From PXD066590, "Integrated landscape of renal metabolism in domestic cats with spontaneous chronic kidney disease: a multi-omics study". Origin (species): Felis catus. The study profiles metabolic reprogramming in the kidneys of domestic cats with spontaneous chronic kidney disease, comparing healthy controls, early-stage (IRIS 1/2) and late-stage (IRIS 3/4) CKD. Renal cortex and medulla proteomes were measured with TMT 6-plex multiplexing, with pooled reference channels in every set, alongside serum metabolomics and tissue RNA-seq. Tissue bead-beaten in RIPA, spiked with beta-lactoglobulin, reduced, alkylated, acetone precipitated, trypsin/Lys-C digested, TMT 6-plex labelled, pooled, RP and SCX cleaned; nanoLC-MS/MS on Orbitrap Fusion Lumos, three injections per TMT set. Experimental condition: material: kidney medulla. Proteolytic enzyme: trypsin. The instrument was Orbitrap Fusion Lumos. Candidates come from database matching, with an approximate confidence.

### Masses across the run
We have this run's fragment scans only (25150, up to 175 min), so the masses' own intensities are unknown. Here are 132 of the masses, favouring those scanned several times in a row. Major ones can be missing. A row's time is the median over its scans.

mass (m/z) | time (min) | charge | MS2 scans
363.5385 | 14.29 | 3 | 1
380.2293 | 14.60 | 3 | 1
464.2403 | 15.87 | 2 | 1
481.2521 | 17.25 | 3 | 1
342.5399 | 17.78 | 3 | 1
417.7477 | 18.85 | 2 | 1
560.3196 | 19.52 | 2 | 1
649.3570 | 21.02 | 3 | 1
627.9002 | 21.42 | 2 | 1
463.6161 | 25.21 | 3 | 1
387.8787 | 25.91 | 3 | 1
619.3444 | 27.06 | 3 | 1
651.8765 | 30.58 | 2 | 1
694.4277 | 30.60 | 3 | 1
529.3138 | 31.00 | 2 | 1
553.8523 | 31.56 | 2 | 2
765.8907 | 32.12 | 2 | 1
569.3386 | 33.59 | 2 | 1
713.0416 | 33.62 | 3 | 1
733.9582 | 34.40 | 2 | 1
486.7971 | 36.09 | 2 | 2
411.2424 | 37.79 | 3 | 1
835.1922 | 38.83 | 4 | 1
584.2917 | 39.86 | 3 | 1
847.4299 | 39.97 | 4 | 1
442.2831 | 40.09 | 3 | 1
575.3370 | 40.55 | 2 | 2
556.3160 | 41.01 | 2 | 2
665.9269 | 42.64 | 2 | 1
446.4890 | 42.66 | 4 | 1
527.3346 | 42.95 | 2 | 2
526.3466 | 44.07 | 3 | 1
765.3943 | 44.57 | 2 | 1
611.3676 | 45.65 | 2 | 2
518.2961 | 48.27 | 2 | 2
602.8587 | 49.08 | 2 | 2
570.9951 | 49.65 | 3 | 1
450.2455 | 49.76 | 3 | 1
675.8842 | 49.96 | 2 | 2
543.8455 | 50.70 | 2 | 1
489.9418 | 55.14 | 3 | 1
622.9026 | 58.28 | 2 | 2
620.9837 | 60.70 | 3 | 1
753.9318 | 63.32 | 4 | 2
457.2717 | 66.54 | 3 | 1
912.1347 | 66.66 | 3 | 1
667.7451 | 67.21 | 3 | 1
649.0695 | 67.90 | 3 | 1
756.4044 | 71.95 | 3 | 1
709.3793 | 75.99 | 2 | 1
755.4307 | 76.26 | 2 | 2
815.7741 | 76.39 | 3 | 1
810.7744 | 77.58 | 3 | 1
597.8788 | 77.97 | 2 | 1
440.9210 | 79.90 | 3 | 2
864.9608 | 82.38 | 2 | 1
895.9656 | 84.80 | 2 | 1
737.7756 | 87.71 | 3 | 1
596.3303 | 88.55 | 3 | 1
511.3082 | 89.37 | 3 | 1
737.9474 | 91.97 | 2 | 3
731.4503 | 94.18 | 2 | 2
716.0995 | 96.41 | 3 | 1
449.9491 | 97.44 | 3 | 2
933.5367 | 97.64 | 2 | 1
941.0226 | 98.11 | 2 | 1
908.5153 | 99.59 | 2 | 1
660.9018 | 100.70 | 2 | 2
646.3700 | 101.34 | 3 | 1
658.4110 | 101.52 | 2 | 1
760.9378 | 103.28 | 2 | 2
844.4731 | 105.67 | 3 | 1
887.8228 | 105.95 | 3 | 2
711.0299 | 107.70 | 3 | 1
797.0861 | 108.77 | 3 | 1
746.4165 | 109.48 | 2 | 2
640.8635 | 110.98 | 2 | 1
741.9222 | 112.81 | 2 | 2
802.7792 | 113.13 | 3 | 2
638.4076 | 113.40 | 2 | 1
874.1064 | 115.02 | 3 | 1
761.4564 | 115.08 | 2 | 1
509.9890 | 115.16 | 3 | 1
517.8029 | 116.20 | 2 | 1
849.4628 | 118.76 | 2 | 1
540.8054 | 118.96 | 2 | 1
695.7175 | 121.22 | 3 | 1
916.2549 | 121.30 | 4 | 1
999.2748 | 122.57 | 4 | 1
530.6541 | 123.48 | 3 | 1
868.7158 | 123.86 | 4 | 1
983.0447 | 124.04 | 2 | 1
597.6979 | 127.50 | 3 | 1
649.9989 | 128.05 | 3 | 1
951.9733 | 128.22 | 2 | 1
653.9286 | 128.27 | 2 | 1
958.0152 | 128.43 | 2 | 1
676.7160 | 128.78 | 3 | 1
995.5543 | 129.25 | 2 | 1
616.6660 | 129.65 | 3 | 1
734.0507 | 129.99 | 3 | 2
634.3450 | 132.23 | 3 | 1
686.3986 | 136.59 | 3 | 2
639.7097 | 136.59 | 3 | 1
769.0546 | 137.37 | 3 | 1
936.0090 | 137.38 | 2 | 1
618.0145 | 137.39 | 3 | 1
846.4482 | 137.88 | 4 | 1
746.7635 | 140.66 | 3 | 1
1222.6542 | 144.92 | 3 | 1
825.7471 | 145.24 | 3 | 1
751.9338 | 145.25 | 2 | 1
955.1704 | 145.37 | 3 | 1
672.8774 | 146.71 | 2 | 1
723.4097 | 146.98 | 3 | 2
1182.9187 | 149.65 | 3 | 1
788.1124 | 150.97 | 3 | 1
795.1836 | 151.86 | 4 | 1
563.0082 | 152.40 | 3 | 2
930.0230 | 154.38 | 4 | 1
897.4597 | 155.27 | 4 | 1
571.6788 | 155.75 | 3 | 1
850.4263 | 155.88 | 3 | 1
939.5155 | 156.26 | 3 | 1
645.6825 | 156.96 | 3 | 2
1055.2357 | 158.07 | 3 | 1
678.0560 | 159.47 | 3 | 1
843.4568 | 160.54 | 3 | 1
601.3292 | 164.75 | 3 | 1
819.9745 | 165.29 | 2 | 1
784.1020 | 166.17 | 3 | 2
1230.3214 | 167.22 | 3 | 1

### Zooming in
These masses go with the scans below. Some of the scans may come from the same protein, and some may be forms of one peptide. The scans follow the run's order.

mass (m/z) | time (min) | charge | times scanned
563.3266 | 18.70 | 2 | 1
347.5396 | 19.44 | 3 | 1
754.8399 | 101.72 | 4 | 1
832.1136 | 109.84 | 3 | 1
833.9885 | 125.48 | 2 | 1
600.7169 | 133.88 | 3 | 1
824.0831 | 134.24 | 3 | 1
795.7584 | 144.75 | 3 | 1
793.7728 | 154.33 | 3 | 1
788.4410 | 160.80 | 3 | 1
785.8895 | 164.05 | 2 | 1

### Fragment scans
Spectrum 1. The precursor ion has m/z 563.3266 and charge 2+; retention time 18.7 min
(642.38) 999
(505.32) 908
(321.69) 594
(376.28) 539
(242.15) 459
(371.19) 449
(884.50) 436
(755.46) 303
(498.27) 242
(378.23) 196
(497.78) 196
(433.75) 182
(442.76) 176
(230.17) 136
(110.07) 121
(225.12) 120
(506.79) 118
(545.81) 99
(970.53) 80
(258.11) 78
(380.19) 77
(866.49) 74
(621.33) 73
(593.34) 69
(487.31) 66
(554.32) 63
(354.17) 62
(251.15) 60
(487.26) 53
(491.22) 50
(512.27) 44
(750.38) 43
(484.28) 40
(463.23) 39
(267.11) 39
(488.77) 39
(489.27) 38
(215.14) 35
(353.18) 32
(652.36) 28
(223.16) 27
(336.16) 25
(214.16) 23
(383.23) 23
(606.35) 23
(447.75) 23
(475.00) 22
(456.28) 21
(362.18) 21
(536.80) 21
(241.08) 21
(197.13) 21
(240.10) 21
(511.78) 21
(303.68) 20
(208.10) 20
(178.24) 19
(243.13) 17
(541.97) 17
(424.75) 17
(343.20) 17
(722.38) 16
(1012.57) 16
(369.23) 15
Match: LQELHEK(+229.16)
Assignment confidence: 0.99
Lower-ranked matches: nothing close
Protein: Apolipoprotein A-I (APOA1, A0ABI7YH13)
Ions assigned: 376.28 [y1] | 505.32 [y2] | 642.38 [y3] | 755.46 [y4] | 378.23 [y4++] | 884.50 [y5] | 442.76 [y5++] | 1012.57 [y6] | 506.79 [y6++] | 242.15 [b2] | 371.19 [b3] | 484.28 [b4] | 621.33 [b5] | 750.38 [b6] | 487.31 [y2-H2O] | 369.23 [y4-H2O++] | 866.49 [y5-H2O] | 433.75 [y5-H2O++] | 497.78 [y6-H2O++] | 498.27 [y6-NH3++] | 225.12 [b2-NH3] | 353.18 [b3-H2O] | 354.17 [b3-NH3] | 214.16 [a2] | 343.20 [a3] | 456.28 [a4] | 593.34 [a5] | 722.38 [a6] | 554.32 [precursor-H2O++] | 215.14 [internal-EL-CO] | 223.16 [internal-LH-CO] | 240.10 [internal-QE-H2O] | 243.13 [internal-EL] | 251.15 [internal-LH] | 258.11 [internal-QE] | 267.11 [internal-HE] | 362.18 [internal-ELH-H2O] | 380.19 [internal-ELH] | 110.07 [imm. H] | 230.17 [tag ion]

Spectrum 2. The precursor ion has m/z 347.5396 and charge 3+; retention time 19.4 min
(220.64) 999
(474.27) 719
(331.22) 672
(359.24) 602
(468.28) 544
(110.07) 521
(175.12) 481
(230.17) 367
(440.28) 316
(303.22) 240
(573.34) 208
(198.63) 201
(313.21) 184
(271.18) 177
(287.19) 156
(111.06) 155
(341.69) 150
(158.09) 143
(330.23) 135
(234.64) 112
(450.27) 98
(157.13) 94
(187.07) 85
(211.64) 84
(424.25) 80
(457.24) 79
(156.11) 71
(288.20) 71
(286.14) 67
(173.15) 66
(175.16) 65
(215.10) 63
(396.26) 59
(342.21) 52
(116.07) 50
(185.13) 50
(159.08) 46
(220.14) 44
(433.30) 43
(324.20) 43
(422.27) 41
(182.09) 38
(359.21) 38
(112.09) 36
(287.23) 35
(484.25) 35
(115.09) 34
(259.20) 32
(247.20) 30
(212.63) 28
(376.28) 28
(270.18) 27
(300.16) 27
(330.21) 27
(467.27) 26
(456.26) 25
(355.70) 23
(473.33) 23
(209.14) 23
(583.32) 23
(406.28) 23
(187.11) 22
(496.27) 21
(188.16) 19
Match: (+229.16)-THVDALR
Assignment confidence: 0.99
Lower-ranked matches: nothing close
Protein: Apolipoprotein A-I (APOA1, A0ABI7YH13)
Ions assigned: 175.12 [y1] | 288.20 [y2] | 359.24 [y3] | 474.27 [y4] | 573.34 [y5] | 355.70 [y6++] | 331.22 [b1] | 468.28 [b2] | 234.64 [b2++] | 341.69 [b4++] | 158.09 [y1-NH3] | 271.18 [y2-NH3] | 342.21 [y3-NH3] | 456.26 [y4-H2O] | 457.24 [y4-NH3] | 450.27 [b2-H2O] | 303.22 [a1] | 440.28 [a2] | 157.13 [internal-AL-CO] | 159.08 [internal-DA-CO] | 185.13 [internal-AL] | 187.07 [internal-DA] | 187.11 [internal-VD-CO] | 215.10 [internal-VD] | 286.14 [internal-VDA] | 300.16 [internal-DAL] | 110.07 [imm. H] | 112.09 [imm. R-NH3] | 230.17 [tag ion]

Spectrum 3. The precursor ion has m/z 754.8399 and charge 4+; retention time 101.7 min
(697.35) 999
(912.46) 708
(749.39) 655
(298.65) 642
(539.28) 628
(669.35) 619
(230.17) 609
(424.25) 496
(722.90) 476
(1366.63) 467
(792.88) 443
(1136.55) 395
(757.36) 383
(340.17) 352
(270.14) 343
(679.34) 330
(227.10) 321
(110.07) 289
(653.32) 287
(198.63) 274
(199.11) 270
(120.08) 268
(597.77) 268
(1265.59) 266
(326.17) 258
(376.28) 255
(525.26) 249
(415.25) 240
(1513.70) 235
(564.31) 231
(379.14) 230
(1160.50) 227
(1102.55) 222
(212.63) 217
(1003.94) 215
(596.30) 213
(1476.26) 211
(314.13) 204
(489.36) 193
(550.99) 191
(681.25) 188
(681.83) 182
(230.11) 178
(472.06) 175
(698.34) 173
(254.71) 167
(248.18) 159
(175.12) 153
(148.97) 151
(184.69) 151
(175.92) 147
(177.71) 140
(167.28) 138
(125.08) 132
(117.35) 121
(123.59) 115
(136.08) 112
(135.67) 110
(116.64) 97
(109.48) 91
Match: (+229.16)-GHDGTPESDC(+57.02)FAFTESHYNAELFR
Assignment confidence: 0.99
Lower-ranked matches: nothing close
Protein: RAB GTPase activating protein 1 (RABGAP1, A0ABI7XEE2)
Ions assigned: 175.12 [y1] | 564.31 [y4] | 749.39 [y6] | 912.46 [y7] | 525.26 [y8++] | 1136.55 [y9] | 1265.59 [y10] | 1366.63 [y11] | 1513.70 [y12] | 757.36 [y12++] | 792.88 [y13++] | 1003.94 [y16++] | 1160.50 [y19++] | 424.25 [b2] | 212.63 [b2++] | 539.28 [b3] | 270.14 [b3++] | 596.30 [b4] | 298.65 [b4++] | 697.35 [b5] | 679.34 [b5-H2O] | 340.17 [b5-H2O++] | 669.35 [a5] | 199.11 [internal-TP] | 227.10 [internal-PE] | 314.13 [internal-PES] | 379.14 [internal-C(+57.02)FA] | 110.07 [imm. H] | 120.08 [imm. F] | 136.08 [imm. Y] | 230.17 [tag ion]

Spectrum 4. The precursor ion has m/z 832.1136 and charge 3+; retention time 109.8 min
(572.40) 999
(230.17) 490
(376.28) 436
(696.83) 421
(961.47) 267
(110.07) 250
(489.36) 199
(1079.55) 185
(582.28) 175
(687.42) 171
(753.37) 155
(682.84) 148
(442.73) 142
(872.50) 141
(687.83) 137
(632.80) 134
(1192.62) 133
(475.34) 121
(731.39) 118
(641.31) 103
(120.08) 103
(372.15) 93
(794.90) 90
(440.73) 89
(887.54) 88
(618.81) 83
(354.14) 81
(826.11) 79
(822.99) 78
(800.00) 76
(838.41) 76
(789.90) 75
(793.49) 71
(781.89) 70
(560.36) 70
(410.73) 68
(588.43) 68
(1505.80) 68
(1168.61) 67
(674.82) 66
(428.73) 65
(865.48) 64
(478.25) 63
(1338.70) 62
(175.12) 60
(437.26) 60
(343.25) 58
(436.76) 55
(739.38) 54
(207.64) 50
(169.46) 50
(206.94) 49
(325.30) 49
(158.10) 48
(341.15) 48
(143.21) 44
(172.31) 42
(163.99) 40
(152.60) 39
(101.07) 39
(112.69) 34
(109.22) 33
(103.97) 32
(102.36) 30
Match: no peptide assigned

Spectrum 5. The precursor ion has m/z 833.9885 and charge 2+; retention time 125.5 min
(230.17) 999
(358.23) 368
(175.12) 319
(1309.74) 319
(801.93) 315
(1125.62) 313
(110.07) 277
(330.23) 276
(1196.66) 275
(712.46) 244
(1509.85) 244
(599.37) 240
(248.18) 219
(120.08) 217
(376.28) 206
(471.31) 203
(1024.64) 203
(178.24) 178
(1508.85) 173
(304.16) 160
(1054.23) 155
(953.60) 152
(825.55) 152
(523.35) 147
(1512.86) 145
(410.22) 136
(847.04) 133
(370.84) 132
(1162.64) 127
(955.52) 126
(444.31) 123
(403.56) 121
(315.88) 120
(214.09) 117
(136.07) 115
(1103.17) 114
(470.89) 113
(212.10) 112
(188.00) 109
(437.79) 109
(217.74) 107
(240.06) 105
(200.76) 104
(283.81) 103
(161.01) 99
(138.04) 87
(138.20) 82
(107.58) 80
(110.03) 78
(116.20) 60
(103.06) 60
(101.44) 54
Match: (+229.16)-QLAGILQAPLEER
Assignment confidence: 0.99
Lower-ranked matches: nothing close
Protein: Vacuolar protein-sorting-associated protein 36 (VPS36, A0ABI7Y0K7)
Ions assigned: 175.12 [y1] | 304.16 [y2] | 955.52 [y8] | 1125.62 [y10] | 1196.66 [y11] | 1309.74 [y12] | 358.23 [b1] | 471.31 [b2] | 599.37 [b4] | 712.46 [b5] | 825.55 [b6] | 953.60 [b7] | 1024.64 [b8] | 330.23 [a1] | 230.17 [tag ion]

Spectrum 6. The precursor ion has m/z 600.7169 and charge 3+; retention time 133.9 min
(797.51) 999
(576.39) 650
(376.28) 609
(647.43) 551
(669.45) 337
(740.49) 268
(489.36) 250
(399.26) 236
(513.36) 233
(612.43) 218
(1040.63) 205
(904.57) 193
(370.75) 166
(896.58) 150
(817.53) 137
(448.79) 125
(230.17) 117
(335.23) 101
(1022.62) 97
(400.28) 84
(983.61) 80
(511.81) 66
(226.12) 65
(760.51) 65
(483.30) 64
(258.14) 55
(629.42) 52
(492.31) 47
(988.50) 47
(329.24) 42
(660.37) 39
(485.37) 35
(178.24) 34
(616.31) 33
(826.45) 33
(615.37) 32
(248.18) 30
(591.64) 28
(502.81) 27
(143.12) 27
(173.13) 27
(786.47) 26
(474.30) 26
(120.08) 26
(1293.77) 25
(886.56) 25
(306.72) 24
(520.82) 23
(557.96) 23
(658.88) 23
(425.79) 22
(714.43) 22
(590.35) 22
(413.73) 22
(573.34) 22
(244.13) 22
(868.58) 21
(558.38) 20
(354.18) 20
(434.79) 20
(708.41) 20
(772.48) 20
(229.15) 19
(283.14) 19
Match: (+229.16)-VAIVGAGVSGLASIK(+229.16)
Assignment confidence: 0.99
Lower-ranked matches: nothing close
Protein: Dimethylaniline monooxygenase [N-oxide-forming] (FMO1, A0ABI7WAA9)
Ions assigned: 376.28 [y1] | 489.36 [y2] | 576.39 [y3] | 647.43 [y4] | 760.51 [y5] | 817.53 [y6] | 904.57 [y7] | 329.24 [b1] | 400.28 [b2] | 513.36 [b3] | 612.43 [b4] | 669.45 [b5] | 740.49 [b6] | 797.51 [b7] | 896.58 [b8] | 983.61 [b9] | 1040.63 [b10] | 558.38 [y3-H2O] | 629.42 [y4-H2O] | 886.56 [y7-H2O] | 1022.62 [b10-H2O] | 1293.77 [b13-H2O] | 485.37 [a3] | 868.58 [a8] | 226.12 [internal-GVS-H2O] | 244.13 [internal-GVS] | 258.14 [internal-SGL] | 230.17 [tag ion]

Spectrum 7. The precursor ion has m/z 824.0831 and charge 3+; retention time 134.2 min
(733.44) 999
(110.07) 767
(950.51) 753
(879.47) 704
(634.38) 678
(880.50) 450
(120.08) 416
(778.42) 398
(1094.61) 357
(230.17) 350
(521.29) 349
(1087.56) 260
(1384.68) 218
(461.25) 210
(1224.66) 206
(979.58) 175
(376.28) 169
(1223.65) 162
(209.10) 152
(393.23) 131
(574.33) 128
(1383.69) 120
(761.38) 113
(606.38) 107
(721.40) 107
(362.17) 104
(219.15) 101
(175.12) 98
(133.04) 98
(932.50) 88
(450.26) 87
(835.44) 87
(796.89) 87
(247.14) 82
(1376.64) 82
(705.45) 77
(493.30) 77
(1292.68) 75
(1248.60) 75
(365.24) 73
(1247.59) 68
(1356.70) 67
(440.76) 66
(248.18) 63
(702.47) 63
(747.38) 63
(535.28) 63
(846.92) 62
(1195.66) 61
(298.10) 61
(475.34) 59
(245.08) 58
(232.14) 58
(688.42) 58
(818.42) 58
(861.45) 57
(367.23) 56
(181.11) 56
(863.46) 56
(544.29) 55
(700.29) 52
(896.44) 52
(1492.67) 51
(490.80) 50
Match: (+229.16)-YGALVFVDEC(+57.02)HATGFLGATGR
Assignment confidence: 0.99
Lower-ranked matches: nothing close
Protein: Aminotransferase class I/classII large domain-containing protein (GCAT, A0ABI8A3Y7)
Ions assigned: 175.12 [y1] | 232.14 [y2] | 461.25 [y5] | 574.33 [y6] | 721.40 [y7] | 778.42 [y8] | 879.47 [y9] | 950.51 [y10] | 1087.56 [y11] | 544.29 [y11++] | 1247.59 [y12] | 1376.64 [y13] | 393.23 [b1] | 450.26 [b2] | 521.29 [b3] | 634.38 [b4] | 733.44 [b5] | 979.58 [b7] | 1094.61 [b8] | 1223.65 [b9] | 1383.69 [b10] | 846.92 [b13++] | 861.45 [y9-H2O] | 932.50 [y10-H2O] | 535.28 [y11-H2O++] | 365.24 [a1] | 493.30 [a3] | 606.38 [a4] | 705.45 [a5] | 1195.66 [a9] | 181.11 [internal-HA-CO] | 209.10 [internal-HA] | 219.15 [internal-VF-CO] | 245.08 [internal-DE] | 247.14 [internal-VF] | 298.10 [internal-C(+57.02)H] | 362.17 [internal-FVD] | 110.07 [imm. H] | 120.08 [imm. F] | 133.04 [imm. C(cam)] | 230.17 [tag ion] | 1224.66 [b9 M+1] | 1248.60 [y12 M+1]

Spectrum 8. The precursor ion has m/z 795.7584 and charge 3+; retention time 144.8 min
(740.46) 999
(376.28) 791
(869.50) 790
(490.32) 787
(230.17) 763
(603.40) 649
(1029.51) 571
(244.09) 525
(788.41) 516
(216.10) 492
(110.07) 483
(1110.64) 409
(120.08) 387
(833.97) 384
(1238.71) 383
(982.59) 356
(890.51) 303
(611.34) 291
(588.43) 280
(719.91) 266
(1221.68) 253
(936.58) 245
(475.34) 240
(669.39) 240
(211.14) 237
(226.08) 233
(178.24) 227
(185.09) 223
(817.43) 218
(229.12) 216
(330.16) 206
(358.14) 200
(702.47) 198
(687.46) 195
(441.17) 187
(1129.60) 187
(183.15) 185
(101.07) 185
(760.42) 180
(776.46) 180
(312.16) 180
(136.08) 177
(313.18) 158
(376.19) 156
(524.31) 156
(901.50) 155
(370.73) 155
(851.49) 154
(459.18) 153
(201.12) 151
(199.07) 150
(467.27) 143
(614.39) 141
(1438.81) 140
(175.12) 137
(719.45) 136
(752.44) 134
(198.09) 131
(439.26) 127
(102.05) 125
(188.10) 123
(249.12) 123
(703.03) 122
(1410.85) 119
Match: NENTFLDLTVQQIEHLNK(+229.16)
Assignment confidence: 0.99
Lower-ranked matches: nothing close
Protein: UTP--glucose-1-phosphate uridylyltransferase (UGP2, A0ABI7VS35)
Ions assigned: 376.28 [y1] | 490.32 [y2] | 603.40 [y3] | 740.46 [y4] | 370.73 [y4++] | 869.50 [y5] | 982.59 [y6] | 1110.64 [y7] | 1238.71 [y8] | 669.39 [y9++] | 1438.81 [y10] | 719.91 [y10++] | 776.46 [y11++] | 833.97 [y12++] | 890.51 [y13++] | 244.09 [b2] | 358.14 [b3] | 459.18 [b4] | 851.49 [y5-H2O] | 1221.68 [y8-NH3] | 611.34 [y8-NH3++] | 226.08 [b2-H2O] | 441.17 [b4-H2O] | 216.10 [a2] | 201.12 [internal-TV] | 229.12 [internal-LD] | 249.12 [internal-TF] | 312.16 [internal-DLT-H2O] | 330.16 [internal-DLT] | 376.19 [internal-FLD] | 101.07 [imm. Q] | 102.05 [imm. E] | 110.07 [imm. H] | 120.08 [imm. F] | 230.17 [tag ion]

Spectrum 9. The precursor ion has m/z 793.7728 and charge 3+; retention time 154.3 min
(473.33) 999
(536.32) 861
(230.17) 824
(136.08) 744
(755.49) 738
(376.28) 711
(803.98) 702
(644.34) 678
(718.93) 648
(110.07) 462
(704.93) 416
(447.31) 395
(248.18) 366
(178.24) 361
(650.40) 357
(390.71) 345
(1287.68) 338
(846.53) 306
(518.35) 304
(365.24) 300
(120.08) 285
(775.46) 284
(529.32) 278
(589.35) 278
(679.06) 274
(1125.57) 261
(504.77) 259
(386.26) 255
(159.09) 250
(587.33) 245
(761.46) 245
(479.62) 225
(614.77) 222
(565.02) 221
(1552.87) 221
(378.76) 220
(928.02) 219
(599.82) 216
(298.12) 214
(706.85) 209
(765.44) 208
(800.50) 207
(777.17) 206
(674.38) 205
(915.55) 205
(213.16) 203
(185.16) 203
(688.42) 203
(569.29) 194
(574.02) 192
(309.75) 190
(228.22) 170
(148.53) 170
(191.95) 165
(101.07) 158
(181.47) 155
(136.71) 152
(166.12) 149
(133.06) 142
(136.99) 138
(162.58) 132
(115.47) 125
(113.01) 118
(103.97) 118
Match: (+229.16)-ALDLLMESNAIVQSM(+15.99)AAK(+229.16)
Assignment confidence: 0.90
Lower-ranked matches: nothing close
Protein: Aminotransferase class I/classII large domain-containing protein (GCAT, A0ABI8A3Y7)
Ions assigned: 376.28 [y1] | 447.31 [y2] | 518.35 [y3] | 529.32 [b3] | 755.49 [b5] | 1287.68 [b10] | 688.42 [y5-CH4SO] | 915.55 [y7-CH4SO] | 101.07 [imm. Q] | 230.17 [tag ion]

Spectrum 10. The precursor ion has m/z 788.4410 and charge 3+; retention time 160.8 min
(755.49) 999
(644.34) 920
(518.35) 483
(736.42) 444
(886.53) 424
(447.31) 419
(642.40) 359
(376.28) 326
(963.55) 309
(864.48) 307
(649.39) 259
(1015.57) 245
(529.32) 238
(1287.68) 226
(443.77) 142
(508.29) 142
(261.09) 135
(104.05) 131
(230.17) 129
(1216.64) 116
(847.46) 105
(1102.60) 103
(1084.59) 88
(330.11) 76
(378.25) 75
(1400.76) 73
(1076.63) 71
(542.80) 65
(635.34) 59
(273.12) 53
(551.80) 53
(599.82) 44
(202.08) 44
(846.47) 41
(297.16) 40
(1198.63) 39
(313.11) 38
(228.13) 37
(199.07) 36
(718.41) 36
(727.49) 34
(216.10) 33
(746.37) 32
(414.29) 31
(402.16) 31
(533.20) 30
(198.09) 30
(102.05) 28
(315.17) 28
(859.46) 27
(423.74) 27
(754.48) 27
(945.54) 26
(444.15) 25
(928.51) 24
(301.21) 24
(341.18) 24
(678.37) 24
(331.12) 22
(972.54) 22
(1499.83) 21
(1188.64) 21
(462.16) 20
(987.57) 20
Relative to scan 9, this peptide measures about 16.00 Da lighter. Shared peaks include that scan's b3, b5, b10, y1, y2 and y3.
Match: (+229.16)-ALDLLMESNAIVQSMAAK(+229.16)
Assignment confidence: 0.99
Lower-ranked matches: nothing close
Protein: Aminotransferase class I/classII large domain-containing protein (GCAT, A0ABI8A3Y7)
Ions assigned: 376.28 [y1] | 447.31 [y2] | 518.35 [y3] | 649.39 [y4] | 736.42 [y5] | 864.48 [y6] | 963.55 [y7] | 1076.63 [y8] | 301.21 [b1] | 414.29 [b2] | 529.32 [b3] | 642.40 [b4] | 755.49 [b5] | 886.53 [b6] | 1015.57 [b7] | 1102.60 [b8] | 1216.64 [b9] | 1287.68 [b10] | 1400.76 [b11] | 1499.83 [b12] | 718.41 [y5-H2O] | 846.47 [y6-H2O] | 847.46 [y6-NH3] | 423.74 [y6-H2O++] | 945.54 [y7-H2O] | 1084.59 [b8-H2O] | 1198.63 [b9-H2O] | 727.49 [a5] | 987.57 [a7] | 1188.64 [a9] | 198.09 [internal-QS-H2O] | 202.08 [internal-SN] | 216.10 [internal-QS] | 228.13 [internal-VQ] | 261.09 [internal-ME] | 273.12 [internal-SNA] | 297.16 [internal-VQS-H2O] | 313.11 [internal-ESN-H2O] | 315.17 [internal-VQS] | 331.12 [internal-ESN] | 402.16 [internal-ESNA] | 462.16 [internal-MESN] | 102.05 [imm. E] | 104.05 [imm. M] | 230.17 [tag ion]

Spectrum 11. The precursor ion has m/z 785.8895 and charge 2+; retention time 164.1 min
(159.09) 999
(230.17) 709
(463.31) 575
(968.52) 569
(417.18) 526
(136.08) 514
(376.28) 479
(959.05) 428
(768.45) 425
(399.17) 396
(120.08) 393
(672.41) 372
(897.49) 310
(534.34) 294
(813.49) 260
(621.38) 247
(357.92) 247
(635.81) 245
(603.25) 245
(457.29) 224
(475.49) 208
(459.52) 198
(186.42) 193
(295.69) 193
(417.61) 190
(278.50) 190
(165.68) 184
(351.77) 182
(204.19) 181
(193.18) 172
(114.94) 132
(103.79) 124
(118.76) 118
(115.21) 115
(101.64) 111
Match: no reliable match

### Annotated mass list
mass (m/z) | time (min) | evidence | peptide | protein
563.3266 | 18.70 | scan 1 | LQELHEK(+229.16) | APOA1
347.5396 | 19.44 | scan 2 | (+229.16)-THVDALR | APOA1
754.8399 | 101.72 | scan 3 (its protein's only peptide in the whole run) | (+229.16)-GHDGTPESDC(+57.02)FAFTESHYNAELFR | RABGAP1 (rests on one peptide)
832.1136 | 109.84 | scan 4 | unknown | -
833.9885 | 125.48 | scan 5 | (+229.16)-QLAGILQAPLEER | VPS36
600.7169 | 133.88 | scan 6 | (+229.16)-VAIVGAGVSGLASIK(+229.16) | FMO1
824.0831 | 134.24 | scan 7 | (+229.16)-YGALVFVDEC(+57.02)HATGFLGATGR | GCAT
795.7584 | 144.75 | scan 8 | NENTFLDLTVQQIEHLNK(+229.16) | UGP2
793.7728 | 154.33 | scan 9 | (+229.16)-ALDLLMESNAIVQSM(+15.99)AAK(+229.16) | GCAT
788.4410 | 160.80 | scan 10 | (+229.16)-ALDLLMESNAIVQSMAAK(+229.16) | GCAT
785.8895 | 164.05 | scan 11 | unknown | -

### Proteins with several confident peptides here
- Scans 1 and 2: 2 peptides of Apolipoprotein A-I (APOA1, A0ABI7YH13). These scans cover residues 207-213 and 227-233 of its 316 residues.
- Scans 7, 9 and 10: 2 peptides of Aminotransferase class I/classII large domain-containing protein (GCAT, A0ABI8A3Y7). These scans cover residues 224-244 and 309-326 of its 419 residues.